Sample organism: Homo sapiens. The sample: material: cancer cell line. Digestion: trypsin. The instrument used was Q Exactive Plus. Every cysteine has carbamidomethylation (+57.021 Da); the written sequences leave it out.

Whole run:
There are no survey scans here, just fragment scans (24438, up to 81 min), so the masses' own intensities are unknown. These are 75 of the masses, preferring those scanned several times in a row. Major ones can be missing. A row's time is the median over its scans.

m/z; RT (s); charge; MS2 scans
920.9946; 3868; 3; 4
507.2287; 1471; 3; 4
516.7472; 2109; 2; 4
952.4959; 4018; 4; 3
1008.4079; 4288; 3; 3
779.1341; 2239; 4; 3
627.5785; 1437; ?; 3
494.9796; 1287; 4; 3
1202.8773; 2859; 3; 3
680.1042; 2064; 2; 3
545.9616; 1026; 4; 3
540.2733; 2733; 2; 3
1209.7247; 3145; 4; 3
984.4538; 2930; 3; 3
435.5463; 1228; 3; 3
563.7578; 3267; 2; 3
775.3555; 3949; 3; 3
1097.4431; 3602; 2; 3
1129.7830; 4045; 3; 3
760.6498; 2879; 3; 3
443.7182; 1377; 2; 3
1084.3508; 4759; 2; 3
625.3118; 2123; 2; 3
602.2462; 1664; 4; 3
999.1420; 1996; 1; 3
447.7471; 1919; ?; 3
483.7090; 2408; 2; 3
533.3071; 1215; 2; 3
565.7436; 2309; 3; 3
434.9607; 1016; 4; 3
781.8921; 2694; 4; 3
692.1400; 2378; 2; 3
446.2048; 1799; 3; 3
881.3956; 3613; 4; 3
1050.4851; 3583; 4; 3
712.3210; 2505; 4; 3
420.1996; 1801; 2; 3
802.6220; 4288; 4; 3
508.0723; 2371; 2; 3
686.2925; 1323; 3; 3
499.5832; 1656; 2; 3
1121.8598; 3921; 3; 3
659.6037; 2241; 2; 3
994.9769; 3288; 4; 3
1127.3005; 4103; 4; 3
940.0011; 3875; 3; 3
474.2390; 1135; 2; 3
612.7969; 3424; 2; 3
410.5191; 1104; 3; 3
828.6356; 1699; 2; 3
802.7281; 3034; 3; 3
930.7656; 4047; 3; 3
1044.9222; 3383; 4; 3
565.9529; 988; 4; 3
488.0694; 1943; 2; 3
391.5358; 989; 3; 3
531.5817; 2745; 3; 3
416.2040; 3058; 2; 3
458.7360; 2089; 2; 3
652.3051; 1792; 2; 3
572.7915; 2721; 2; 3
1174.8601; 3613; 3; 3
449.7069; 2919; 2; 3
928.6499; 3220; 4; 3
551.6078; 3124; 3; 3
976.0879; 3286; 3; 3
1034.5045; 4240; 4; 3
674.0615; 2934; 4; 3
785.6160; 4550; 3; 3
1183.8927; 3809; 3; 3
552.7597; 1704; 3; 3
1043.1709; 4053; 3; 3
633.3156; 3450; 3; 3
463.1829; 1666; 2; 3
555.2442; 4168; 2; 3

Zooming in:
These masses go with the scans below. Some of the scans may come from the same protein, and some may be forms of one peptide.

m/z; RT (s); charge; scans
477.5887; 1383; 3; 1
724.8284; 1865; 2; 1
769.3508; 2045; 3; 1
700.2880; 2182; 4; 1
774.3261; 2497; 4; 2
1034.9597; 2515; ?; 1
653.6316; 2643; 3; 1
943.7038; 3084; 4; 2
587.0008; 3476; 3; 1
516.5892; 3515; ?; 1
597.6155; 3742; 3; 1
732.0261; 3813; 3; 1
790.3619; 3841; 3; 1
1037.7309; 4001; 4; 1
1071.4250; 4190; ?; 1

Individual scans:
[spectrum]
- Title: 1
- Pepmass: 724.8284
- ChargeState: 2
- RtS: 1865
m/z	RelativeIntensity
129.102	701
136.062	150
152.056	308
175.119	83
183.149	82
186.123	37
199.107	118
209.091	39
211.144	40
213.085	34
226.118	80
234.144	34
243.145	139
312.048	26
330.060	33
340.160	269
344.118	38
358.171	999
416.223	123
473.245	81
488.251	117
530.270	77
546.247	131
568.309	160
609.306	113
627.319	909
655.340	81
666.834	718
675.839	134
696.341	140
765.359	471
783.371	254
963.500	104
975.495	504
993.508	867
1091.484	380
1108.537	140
Peak annotations: y1 = 175.119, internal PL-CO = 183.149, internal GK = 186.123, internal PL = 211.144, internal DP = 213.085, b3-NH3 = 226.118, b3 = 243.145, b4-H2O = 340.160, b4 = 358.171, y4 = 416.223, y5 = 473.245, y6 = 530.270, y11^2 = 546.247, b6 = 568.309, y7-H2O = 609.306, y7 = 627.319, b7 = 655.340, precursor-H3PO4^2 = 675.839, y8-H3PO4 = 696.341, y9-H3PO4 = 783.371, y11-H3PO4 = 993.508, y11 = 1091.484, y12-H3PO4 = 1108.537
First choice: GGKDPLSS[+79.9663]PGGPGSR
Chance of being right: 99%
Source protein: Echinoderm microtubule-associated protein-like 3 (EML3, Q32P44)

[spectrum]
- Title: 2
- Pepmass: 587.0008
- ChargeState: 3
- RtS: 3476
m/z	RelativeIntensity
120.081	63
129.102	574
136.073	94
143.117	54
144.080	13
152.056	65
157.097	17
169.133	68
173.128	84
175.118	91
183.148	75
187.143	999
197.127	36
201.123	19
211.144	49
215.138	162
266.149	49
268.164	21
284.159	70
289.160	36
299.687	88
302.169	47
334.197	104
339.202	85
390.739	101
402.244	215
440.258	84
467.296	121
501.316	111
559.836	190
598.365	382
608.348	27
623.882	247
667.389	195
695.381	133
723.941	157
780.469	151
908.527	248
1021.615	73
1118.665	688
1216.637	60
Peak annotations: internal LS-CO = 173.128, y1 = 175.118, internal PL-CO = 183.148, a2 = 187.143, b2-H2O = 197.127, internal LS = 201.123, internal PL = 211.144, b2 = 215.138, internal PLG = 268.164, b3-H2O = 284.159, y2 = 289.160, y5^2 = 299.687, b3 = 302.169, y6-H3PO4^2 = 334.197, internal PLGA = 339.202, y7-H3PO4^2 = 390.739, y3 = 402.244, y4 = 501.316, y11-H3PO4^2 = 559.836, y5 = 598.365, y12-H3PO4^2 = 623.882, y6-H3PO4 = 667.389, y14-H3PO4^2 = 723.941, y7-H3PO4 = 780.469, y9-H3PO4 = 908.527, y10-H3PO4 = 1021.615, y11-H3PO4 = 1118.665, y11 = 1216.637
First choice: TLSIKPLGAIS[+79.9663]PVLNR
Chance of being right: 99%
Source protein: PDZ domain-containing protein 8 (PDZD8, Q8NEN9)

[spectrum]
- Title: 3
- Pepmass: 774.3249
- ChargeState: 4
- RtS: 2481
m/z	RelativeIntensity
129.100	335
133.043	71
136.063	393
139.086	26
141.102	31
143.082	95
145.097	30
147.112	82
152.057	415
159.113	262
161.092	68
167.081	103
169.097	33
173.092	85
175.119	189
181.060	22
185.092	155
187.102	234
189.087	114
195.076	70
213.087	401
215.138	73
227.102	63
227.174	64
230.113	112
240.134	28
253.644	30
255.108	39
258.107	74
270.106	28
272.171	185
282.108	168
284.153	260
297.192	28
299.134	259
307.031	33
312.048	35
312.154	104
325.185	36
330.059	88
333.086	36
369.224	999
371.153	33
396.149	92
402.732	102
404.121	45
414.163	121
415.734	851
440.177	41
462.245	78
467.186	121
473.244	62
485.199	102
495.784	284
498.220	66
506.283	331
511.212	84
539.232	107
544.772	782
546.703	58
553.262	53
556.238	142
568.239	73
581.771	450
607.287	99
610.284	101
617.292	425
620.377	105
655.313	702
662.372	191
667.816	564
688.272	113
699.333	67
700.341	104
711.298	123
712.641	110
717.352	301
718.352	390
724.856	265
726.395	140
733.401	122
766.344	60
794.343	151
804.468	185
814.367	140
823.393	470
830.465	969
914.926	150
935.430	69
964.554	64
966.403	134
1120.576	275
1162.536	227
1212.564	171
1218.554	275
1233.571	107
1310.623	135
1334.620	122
Peak annotations: immonium C(cam) = 133.043, internal PA-CO = 141.102, internal TA-CO = 145.097, internal SP-H2O = 167.081, internal PA = 169.097, internal TA = 173.092, y1 = 175.119, internal SP = 185.092, internal PD = 213.087, internal EP = 227.102, a3 = 230.113, y4^2 = 253.644, b3 = 258.107, y2 = 272.171, internal PNS = 299.134, internal PDV = 312.154, internal PAGV = 325.185, internal GCD = 333.086, y3 = 369.224, internal SPDA = 371.153, internal AGCD = 404.121, internal NSPD = 414.163, y8^2 = 415.734, internal PAGVH = 462.245, y9^2 = 473.244, y4 = 506.283, internal PNSPD = 511.212, y10^2 = 553.262, b6 = 556.238, y11^2 = 581.771, y12^2 = 617.292, y6 = 662.372, y13^2 = 667.816, y14^2 = 717.352, y7 = 733.401, y15-NH3^2 = 766.344, y16^2 = 823.393, y8 = 830.465, y18-H3PO4^2 = 914.926, y11 = 1162.536, y12 = 1233.571, y13 = 1334.620
First choice: AGEPNSPDAEEANS[+79.9663]PDVTAGCDPAGVHPPR
Chance of being right: 95%
Source protein: RNA cytosine C(5)-methyltransferase NSUN2 (NSUN2, Q08J23)

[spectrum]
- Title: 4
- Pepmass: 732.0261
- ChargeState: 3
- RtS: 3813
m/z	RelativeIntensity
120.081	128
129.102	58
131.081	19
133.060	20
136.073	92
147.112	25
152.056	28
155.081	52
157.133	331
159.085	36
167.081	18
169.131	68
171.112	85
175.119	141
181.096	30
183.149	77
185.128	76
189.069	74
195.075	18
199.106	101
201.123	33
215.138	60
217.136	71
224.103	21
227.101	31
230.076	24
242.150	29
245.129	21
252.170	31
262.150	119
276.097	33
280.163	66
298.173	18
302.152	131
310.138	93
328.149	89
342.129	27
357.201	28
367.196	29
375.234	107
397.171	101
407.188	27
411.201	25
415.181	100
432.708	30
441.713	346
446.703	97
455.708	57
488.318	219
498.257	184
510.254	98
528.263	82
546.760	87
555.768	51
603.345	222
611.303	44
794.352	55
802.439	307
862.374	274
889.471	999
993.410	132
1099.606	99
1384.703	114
Peak annotations: a2 = 157.133, internal PT-CO = 171.112, y1 = 175.119, internal PT-H2O = 181.096, b2 = 185.128, internal PT = 199.106, internal SI = 201.123, internal IT = 215.138, y2 = 262.150, internal PIS-H2O = 280.163, internal PIS = 298.173, internal PTE-H2O = 310.138, internal PTE = 328.149, y6-H2O^2 = 357.201, y3 = 375.234, internal PTES = 415.181, y4 = 488.318, internal PTESI = 528.263, y5 = 603.345, y7 = 802.439, y8 = 889.471, y10 = 1099.606, y13-H3PO4 = 1384.703
First choice: AIPTESITDS[+79.9663]PISAQDLLSR
Chance of being right: 85%
Competing matches: AIPTESIT[+79.9663]DSPISAQDLLSR (10%)
These differ only in where the modification sits.
Source protein: Zinc finger protein 282 (ZNF282, Q9UDV7)

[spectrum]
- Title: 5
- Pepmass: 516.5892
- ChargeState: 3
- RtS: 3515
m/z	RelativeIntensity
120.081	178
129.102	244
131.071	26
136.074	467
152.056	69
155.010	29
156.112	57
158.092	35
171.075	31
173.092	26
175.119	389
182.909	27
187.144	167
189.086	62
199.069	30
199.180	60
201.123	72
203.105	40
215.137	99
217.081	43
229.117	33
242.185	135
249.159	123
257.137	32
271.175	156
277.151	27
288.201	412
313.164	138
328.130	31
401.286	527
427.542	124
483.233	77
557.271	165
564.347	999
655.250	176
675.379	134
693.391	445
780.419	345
Peak annotations: immonium Y = 136.074, y1-NH3 = 158.092, y1 = 175.119, internal SE-CO = 189.086, internal SE-H2O = 199.069, internal LS = 201.123, internal SE = 217.081, internal DL = 229.117, b2 = 242.185, y2-NH3 = 271.175, y2 = 288.201, b5^2 = 328.130, y3 = 401.286, b5-H3PO4 = 557.271, y4 = 564.347, b5 = 655.250, y5-H2O = 675.379, y5 = 693.391, y6 = 780.419
First choice: LKS[+79.9663]MDLSEYIIR
Chance of being right: 99%
Source protein: RNA cytidine acetyltransferase (NAT10, Q9H0A0)

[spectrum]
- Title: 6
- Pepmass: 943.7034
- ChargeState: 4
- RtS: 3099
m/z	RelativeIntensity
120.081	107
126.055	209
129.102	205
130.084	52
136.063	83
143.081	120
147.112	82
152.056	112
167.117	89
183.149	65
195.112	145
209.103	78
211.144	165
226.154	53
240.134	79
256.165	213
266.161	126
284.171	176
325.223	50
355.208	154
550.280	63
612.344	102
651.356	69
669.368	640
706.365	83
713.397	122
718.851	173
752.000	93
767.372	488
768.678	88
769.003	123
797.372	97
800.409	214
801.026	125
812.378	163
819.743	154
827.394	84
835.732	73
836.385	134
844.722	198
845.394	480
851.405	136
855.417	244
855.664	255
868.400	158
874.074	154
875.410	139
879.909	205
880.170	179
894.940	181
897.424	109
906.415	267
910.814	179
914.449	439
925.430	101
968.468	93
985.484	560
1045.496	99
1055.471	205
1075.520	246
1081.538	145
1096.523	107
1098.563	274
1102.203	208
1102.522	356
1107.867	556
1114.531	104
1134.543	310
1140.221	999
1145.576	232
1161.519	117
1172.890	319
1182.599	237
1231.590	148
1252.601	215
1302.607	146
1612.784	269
Peak annotations: immonium F = 120.081, y1-H2O = 129.102, y1-NH3 = 130.084, b2 = 143.081, y1 = 147.112, b3 = 256.165, y2-H2O = 266.161, y2 = 284.171, y3 = 355.208, y6 = 612.344, y7-H2O = 651.356, y7 = 669.368, y15^2 = 767.372, y8 = 800.409, y32^4 = 879.909, y18^2 = 894.940, y9-NH3 = 897.424, y9 = 914.449, y10-NH3 = 968.468, y10 = 985.484, y11-NH3 = 1081.538, y11 = 1098.563, y32^3 = 1172.890, y23-H3PO4^2 = 1182.599, y23^2 = 1231.590, y16-H2O = 1612.784
First choice: AAIPPPVYEEQDRPRS[+79.9663]PTGPSNSFLANMGGTVAHK
Chance of being right: 80%
Competing matches: other (20%)
Source protein: Splicing factor 45 (RBM17, Q96I25), if the peptide is right

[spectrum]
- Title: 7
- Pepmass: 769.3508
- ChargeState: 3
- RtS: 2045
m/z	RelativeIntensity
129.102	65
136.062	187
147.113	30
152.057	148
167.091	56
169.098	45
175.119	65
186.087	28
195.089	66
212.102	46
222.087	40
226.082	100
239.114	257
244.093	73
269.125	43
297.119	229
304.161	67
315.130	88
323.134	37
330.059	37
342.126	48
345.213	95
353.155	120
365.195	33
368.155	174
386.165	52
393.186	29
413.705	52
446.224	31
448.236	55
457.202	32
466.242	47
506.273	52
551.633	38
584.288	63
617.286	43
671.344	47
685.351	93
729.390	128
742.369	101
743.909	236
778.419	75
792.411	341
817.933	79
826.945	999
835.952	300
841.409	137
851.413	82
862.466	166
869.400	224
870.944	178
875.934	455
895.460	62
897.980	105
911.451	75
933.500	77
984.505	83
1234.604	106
Peak annotations: no assignments
First choice: unknown

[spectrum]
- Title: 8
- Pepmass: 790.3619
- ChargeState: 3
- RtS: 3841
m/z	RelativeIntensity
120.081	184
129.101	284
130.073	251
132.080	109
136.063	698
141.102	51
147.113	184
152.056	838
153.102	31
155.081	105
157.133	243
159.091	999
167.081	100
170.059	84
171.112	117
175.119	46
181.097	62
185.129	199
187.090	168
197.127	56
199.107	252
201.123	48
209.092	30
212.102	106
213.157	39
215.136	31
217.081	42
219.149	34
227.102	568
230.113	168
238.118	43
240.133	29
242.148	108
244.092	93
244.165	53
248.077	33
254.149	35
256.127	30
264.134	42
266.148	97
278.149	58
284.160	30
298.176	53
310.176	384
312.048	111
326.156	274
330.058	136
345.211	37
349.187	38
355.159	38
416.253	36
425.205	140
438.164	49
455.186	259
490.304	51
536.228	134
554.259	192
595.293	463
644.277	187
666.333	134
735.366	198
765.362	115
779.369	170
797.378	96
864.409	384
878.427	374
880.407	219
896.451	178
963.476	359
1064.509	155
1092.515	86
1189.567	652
Peak annotations: y1-H2O = 129.101, y1 = 147.113, a2 = 157.133, immonium W = 159.091, internal LG = 171.112, internal TP-H2O = 181.097, b2 = 185.129, internal TP = 199.107, internal PE-H2O = 209.092, internal PN = 212.102, internal PE = 227.102, internal GTP-H2O = 238.118, b3 = 242.148, internal NE = 244.092, internal GTP = 256.127, y2 = 310.176, y3 = 425.205, internal PNNE = 455.186, y4-NH3 = 536.228, internal PNNEV = 554.259, y10-H3PO4^2 = 595.293, y10^2 = 644.277, y6-H3PO4 = 735.366, b8-H2O = 779.369, b8 = 797.378, y7-H3PO4 = 864.409, b9-H2O = 878.427, b9 = 896.451, y8-H3PO4 = 963.476, b10-H2O = 1064.509, y9-H3PO4 = 1092.515, y10-H3PO4 = 1189.567
First choice: ALGTPNNEVWPEVES[+79.9663]LQDYK
Chance of being right: 99%
Source protein: Cyclin-dependent kinase 1 (CDK1, P06493)

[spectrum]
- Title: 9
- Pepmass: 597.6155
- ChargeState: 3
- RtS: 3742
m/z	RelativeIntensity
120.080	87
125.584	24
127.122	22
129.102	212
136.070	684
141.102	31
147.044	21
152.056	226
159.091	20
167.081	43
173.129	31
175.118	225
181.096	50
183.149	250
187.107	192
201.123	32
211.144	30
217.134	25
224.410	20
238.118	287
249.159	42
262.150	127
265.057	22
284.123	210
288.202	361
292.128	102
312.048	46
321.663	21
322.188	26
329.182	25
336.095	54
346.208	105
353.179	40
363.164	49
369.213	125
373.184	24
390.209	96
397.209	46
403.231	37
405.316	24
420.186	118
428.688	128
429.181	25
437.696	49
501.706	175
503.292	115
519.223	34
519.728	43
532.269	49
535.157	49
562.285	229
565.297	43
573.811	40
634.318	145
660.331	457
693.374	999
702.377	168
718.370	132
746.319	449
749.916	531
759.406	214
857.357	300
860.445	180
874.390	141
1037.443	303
Peak annotations: b2-H3PO4 = 167.081, y1 = 175.118, b3-H3PO4 = 238.118, b2 = 265.057, internal PAD = 284.123, y2 = 288.202, y5-H2O^2 = 321.663, internal QTV = 329.182, b3 = 336.095, internal PADI = 397.209, y3 = 403.231, y4 = 532.269, internal PAPADI = 565.297, b7-H3PO4 = 634.318, y5 = 660.331, y6 = 759.406, y7 = 860.445
First choice: S[+79.9663]PAPADIAQTVQEDLR
Chance of being right: 99%
Source protein: Ras GTPase-activating protein-binding protein 1 (G3BP1, Q13283)

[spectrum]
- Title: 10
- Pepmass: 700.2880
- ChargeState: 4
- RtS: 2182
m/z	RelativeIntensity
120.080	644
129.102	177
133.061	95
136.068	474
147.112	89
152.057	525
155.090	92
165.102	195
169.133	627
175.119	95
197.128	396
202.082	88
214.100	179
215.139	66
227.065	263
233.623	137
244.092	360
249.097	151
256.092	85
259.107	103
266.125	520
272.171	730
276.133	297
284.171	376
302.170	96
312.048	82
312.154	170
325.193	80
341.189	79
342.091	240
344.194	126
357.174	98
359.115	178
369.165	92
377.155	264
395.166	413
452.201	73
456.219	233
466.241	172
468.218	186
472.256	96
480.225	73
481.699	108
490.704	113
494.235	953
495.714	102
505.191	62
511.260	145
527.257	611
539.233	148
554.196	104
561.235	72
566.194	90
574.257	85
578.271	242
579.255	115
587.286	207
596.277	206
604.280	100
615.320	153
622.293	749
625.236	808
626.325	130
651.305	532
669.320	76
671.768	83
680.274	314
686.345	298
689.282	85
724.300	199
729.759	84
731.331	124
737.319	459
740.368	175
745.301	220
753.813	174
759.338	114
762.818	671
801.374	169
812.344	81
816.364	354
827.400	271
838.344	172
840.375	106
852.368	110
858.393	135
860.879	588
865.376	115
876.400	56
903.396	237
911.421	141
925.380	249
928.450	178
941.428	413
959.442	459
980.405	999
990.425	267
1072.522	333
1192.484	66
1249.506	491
Peak annotations: immonium F = 120.080, y1-H2O = 129.102, y1 = 147.112, internal PV-CO = 169.133, internal PV = 197.128, internal QD = 244.092, b2-NH3 = 249.097, b2 = 266.125, internal FQ = 276.133, y2 = 284.171, internal DPV = 312.154, internal PVF = 344.194, internal QEV = 357.174, b6^2 = 369.165, b3-H2O = 377.155, b3 = 395.166, y8-H3PO4^2 = 452.201, a4 = 466.241, y4-H3PO4 = 468.218, internal PVFQ = 472.256, b8-H2O^2 = 481.699, b8^2 = 490.704, b4 = 494.235, y9-H3PO4^2 = 495.714, b9^2 = 539.233, y4 = 566.194, y5-H3PO4 = 596.277, b5-H2O = 604.280, b5 = 622.293, y13-H3PO4^2 = 689.282, y13-NH3^2 = 729.759, b6 = 737.319, y6-H3PO4 = 759.338, y14-H3PO4^2 = 762.818, y7-H3PO4 = 816.364, y16-H3PO4^2 = 860.879, b7 = 865.376, y8-H3PO4 = 903.396, b8 = 980.405, y9-H3PO4 = 990.425, y11-H3PO4 = 1192.484, y12-H3PO4 = 1249.506
First choice: HQEVQDQDPVFQGSDSSGYQS[+79.9663]DHK
Chance of being right: 99%
Source protein: DNA-directed RNA polymerase I subunit RPA43 (POLR1F, Q3B726)

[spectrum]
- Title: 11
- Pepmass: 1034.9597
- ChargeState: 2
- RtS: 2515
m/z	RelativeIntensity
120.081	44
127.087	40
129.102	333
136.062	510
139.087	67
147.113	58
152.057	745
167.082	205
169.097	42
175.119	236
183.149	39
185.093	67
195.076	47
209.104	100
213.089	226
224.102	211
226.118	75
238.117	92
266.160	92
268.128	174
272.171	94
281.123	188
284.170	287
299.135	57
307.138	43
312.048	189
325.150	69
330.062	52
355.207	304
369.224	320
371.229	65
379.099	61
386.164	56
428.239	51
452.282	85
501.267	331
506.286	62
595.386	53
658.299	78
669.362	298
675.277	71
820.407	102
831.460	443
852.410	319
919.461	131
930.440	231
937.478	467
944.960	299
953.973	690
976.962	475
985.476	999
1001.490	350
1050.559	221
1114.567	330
Peak annotations: immonium F = 120.081, y1-H2O = 129.102, y1 = 147.113, b2-H3PO4 = 167.082, y2-H2O = 266.160, b3-H3PO4 = 268.128, internal PSN-H2O = 281.123, y2 = 284.170, internal PSN = 299.135, b4-H3PO4 = 325.150, y3 = 355.207, internal PSNS = 386.164, y7 = 669.362, y17-CH4SO^2 = 820.407, y17^2 = 852.410, y9 = 930.440, y10-CH4SO = 937.478, y10 = 1001.490, y11-CH4SO = 1050.559, y11 = 1114.567
First choice: S[+79.9663]PTGPSNSFLANM[+15.9949]GGTVAHK
Chance of being right: 75%
Competing matches: SPT[+79.9663]GPSNSFLANM[+15.9949]GGTVAHK (20%)
These differ only in where the modification sits.
Source protein: Splicing factor 45 (RBM17, Q96I25)

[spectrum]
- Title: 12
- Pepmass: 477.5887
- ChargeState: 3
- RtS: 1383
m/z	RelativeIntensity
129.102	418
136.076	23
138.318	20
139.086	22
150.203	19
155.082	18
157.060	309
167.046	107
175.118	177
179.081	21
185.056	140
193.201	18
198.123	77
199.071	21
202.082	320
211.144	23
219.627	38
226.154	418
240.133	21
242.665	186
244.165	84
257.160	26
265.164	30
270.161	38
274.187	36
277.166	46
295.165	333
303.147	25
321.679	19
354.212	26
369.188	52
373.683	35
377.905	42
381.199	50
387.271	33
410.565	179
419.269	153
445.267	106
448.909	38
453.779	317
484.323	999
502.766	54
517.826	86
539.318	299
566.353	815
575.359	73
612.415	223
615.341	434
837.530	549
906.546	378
Peak annotations: y1 = 175.118, b2-NH3 = 185.056, b2 = 202.082, internal PI = 211.144, internal PK = 226.154, y4^2 = 242.665, y2-NH3 = 257.160, y2 = 274.187, internal PQK = 354.212, y3 = 387.271, y10^3 = 410.565, y7^2 = 419.269, y8-H3PO4^2 = 453.779, y4 = 484.323, y8^2 = 502.766, y9-H3PO4^2 = 517.826, y10-H3PO4^2 = 566.353, y5 = 612.415, y10^2 = 615.341, y7 = 837.530, y8-H3PO4 = 906.546
First choice: SNPKS[+79.9663]PQKPIVR
Chance of being right: 99%
Source protein: Serine/threonine-protein kinase B-raf (BRAF, P15056)

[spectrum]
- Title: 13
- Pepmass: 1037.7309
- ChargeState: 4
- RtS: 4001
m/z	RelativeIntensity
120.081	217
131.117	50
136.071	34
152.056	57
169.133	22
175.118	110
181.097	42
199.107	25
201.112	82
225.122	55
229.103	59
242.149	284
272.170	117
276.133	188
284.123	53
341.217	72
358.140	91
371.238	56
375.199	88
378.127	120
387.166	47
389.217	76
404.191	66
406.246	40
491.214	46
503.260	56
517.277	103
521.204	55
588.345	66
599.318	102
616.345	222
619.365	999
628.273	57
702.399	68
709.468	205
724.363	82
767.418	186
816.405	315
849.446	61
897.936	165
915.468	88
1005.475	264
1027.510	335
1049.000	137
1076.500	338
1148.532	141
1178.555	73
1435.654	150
Peak annotations: immonium F = 120.081, y1 = 175.118, internal PT-H2O = 181.097, internal PT = 199.107, b2-NH3 = 225.122, b2 = 242.149, internal QF = 276.133, internal PEG = 284.123, internal PME = 358.140, internal FQV = 375.199, b3 = 389.217, internal QFQ = 404.191, internal QFQV = 503.260, b4 = 517.277, internal PMEY = 521.204, a5 = 588.345, b5-NH3 = 599.318, b5 = 616.345, y5 = 619.365, internal PEGLCA = 628.273, y6-H3PO4 = 702.399, y12^2 = 724.363, y14-H3PO4^2 = 767.418, y14^2 = 816.405, y15^2 = 897.936, y18-H3PO4^2 = 1027.510, y18^2 = 1076.500
First choice: LQFQVPEGLCASS[+79.9663]PTLTSPMEYPSPVNSLHT[+79.9663]PPLHR
Chance of being right: 35%
Competing matches: LQFQVPEGLCASSPTLTS[+79.9663]PMEYPSPVNSLHT[+79.9663]PPLHR (30%); LQFQVPEGLCAS[+79.9663]SPTLTSPMEYPSPVNSLHT[+79.9663]PPLHR (10%); other (25%)
These differ only in where the modification sits.
Source protein: Protein-tyrosine kinase 2-beta (PTK2B, Q14289), if the peptide is right

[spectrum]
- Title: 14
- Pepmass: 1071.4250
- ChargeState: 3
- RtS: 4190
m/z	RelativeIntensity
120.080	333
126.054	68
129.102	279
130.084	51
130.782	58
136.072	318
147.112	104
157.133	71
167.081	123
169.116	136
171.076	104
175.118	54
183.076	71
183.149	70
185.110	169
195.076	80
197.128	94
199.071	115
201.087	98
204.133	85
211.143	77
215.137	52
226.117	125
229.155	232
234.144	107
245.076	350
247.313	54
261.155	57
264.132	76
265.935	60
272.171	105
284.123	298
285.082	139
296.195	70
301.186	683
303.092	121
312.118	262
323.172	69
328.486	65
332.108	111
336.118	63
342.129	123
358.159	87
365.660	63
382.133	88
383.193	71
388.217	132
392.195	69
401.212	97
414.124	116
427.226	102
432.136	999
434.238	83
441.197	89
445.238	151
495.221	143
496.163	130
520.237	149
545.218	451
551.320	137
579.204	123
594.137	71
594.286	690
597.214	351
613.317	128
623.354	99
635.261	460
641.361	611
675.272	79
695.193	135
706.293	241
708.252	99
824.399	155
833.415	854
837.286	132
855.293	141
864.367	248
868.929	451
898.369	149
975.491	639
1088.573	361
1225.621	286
Peak annotations: immonium F = 120.080, y1-H2O = 129.102, y1-NH3 = 130.084, y1 = 147.112, b2-H3PO4 = 183.076, y2 = 204.133, internal DAP = 284.123, y3 = 301.186, b3-H3PO4 = 312.118, internal PED = 342.129, y4 = 388.217, y5-H2O = 427.226, internal PEDV = 441.197, y5 = 445.238, b5-H3PO4 = 594.137, y13^2 = 613.317, y7-H2O = 623.354, y7 = 641.361, b6-H3PO4 = 695.193, y17-H2O^2 = 824.399, y17^2 = 833.415, y18^2 = 868.929, y11 = 975.491, y12 = 1088.573, y13 = 1225.621
First choice: [+42.0106]-AS[+79.9663]ES[+79.9663]DTEEFYDAPEDVHLGGGYPVGSPGK
Chance of being right: 50%
Competing matches: [+42.0106]-ASES[+79.9663]DT[+79.9663]EEFYDAPEDVHLGGGYPVGSPGK (20%); [+42.0106]-AS[+79.9663]ESDT[+79.9663]EEFYDAPEDVHLGGGYPVGSPGK (15%); [+42.0106]-ASES[+79.9663]DTEEFY[+79.9663]DAPEDVHLGGGYPVGSPGK (5%)
These differ only in where the modification sits.
Source protein: WD repeat-containing protein 44 (WDR44, Q5JSH3)

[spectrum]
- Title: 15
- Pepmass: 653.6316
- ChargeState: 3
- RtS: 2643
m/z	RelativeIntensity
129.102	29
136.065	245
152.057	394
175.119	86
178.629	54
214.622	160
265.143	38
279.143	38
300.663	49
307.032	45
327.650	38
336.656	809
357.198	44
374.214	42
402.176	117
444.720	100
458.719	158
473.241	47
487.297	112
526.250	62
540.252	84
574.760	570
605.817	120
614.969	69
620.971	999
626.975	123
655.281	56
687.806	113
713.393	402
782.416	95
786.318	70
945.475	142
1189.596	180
Peak annotations: y1 = 175.119, b3^2 = 214.622, b4^2 = 279.143, b5-H2O^2 = 327.650, b5^2 = 336.656, y6^2 = 357.198, y3 = 374.214, b6^2 = 402.176, b7^2 = 458.719, y8-H3PO4^2 = 473.241, y4 = 487.297, b8^2 = 540.252, b9-H3PO4^2 = 574.760, precursor-H3PO4^3 = 620.971, b5-NH3 = 655.281, b11-H3PO4^2 = 687.806, y6 = 713.393, y7-H3PO4 = 782.416, b6-NH3 = 786.318, y8-H3PO4 = 945.475, y10-H3PO4 = 1189.596
First choice: RRDEDMLYS[+79.9663]PELAQR
Chance of being right: 99%
Source protein: WW domain-binding protein 11 (WBP11, Q9Y2W2)

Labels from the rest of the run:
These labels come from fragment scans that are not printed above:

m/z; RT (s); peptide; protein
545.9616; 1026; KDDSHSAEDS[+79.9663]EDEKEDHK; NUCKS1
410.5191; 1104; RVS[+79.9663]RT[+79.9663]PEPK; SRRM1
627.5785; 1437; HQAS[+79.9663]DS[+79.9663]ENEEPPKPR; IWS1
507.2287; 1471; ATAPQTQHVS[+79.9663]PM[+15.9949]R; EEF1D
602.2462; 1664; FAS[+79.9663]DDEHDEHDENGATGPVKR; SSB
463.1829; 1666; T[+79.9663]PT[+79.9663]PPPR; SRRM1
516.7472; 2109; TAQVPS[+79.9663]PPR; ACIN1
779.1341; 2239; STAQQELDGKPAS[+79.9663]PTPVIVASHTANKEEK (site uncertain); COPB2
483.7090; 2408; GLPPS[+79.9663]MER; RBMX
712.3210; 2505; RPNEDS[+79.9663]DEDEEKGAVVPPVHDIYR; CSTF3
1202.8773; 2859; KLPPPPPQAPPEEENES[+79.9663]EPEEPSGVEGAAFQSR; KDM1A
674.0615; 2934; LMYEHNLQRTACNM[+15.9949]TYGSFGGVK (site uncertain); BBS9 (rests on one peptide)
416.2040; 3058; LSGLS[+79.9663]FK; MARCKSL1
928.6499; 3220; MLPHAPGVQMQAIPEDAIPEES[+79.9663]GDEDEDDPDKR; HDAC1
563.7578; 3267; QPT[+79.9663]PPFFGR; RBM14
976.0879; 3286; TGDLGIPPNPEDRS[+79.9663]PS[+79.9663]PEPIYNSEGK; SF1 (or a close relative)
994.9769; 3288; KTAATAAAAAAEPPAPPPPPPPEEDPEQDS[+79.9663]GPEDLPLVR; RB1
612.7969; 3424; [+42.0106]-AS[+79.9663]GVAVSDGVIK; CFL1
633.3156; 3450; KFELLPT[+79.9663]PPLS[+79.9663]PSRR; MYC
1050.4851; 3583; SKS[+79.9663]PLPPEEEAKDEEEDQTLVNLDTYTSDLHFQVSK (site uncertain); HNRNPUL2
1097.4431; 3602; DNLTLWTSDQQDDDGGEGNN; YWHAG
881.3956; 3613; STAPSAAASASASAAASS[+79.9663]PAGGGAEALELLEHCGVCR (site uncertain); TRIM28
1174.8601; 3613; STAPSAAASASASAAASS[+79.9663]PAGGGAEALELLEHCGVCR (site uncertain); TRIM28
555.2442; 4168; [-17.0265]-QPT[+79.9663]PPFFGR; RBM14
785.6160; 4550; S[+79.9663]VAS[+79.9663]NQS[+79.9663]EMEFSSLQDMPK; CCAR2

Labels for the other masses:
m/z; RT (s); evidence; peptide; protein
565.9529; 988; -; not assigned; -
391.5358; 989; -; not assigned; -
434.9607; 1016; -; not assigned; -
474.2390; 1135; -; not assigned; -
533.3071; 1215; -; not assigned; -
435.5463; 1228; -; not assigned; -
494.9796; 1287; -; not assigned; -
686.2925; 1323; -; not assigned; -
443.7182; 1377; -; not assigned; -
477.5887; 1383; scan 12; SNPKS[+79.9663]PQKPIVR; BRAF
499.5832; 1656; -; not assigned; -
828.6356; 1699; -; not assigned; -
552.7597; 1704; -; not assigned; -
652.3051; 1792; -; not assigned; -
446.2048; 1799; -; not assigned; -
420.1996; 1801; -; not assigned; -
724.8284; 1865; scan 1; GGKDPLSS[+79.9663]PGGPGSR; EML3
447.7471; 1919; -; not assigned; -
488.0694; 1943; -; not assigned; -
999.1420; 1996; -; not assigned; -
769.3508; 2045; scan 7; not assigned; -
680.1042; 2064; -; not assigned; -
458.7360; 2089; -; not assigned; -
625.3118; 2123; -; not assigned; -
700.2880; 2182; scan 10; HQEVQDQDPVFQGSDSSGYQS[+79.9663]DHK; POLR1F
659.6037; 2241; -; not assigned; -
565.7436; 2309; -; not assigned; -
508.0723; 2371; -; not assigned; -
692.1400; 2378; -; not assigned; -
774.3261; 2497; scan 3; AGEPNSPDAEEANS[+79.9663]PDVTAGCDPAGVHPPR; NSUN2
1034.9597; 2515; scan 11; S[+79.9663]PTGPSNSFLANM[+15.9949]GGTVAHK (site uncertain); RBM17
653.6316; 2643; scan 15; RRDEDMLYS[+79.9663]PELAQR; WBP11
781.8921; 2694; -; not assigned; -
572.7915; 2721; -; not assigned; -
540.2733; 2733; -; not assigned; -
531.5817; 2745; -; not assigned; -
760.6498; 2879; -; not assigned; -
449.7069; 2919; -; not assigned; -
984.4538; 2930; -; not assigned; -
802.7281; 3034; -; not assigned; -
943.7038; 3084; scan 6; AAIPPPVYEEQDRPRS[+79.9663]PTGPSNSFLANMGGTVAHK (uncertain); RBM17, if the peptide is right
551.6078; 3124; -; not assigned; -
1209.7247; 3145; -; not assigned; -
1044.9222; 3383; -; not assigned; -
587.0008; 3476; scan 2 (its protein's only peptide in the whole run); TLSIKPLGAIS[+79.9663]PVLNR; PDZD8 (rests on one peptide)
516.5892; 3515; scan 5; LKS[+79.9663]MDLSEYIIR; NAT10
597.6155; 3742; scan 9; S[+79.9663]PAPADIAQTVQEDLR; G3BP1
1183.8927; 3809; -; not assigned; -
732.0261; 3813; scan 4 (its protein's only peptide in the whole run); AIPTESITDS[+79.9663]PISAQDLLSR (site uncertain); ZNF282 (rests on one peptide)
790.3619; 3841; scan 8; ALGTPNNEVWPEVES[+79.9663]LQDYK; CDK1
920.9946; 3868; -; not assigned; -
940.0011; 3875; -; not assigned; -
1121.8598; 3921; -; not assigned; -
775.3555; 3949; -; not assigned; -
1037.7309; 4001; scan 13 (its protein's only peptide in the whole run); LQFQVPEGLCASS[+79.9663]PTLTSPMEYPSPVNSLHT[+79.9663]PPLHR (only a guess); PTK2B, if the peptide is right (rests on one peptide)
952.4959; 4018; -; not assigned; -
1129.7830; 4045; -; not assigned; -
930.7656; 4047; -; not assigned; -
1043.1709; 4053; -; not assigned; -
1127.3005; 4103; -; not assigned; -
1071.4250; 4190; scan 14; [+42.0106]-AS[+79.9663]ES[+79.9663]DTEEFYDAPEDVHLGGGYPVGSPGK (site uncertain); WDR44
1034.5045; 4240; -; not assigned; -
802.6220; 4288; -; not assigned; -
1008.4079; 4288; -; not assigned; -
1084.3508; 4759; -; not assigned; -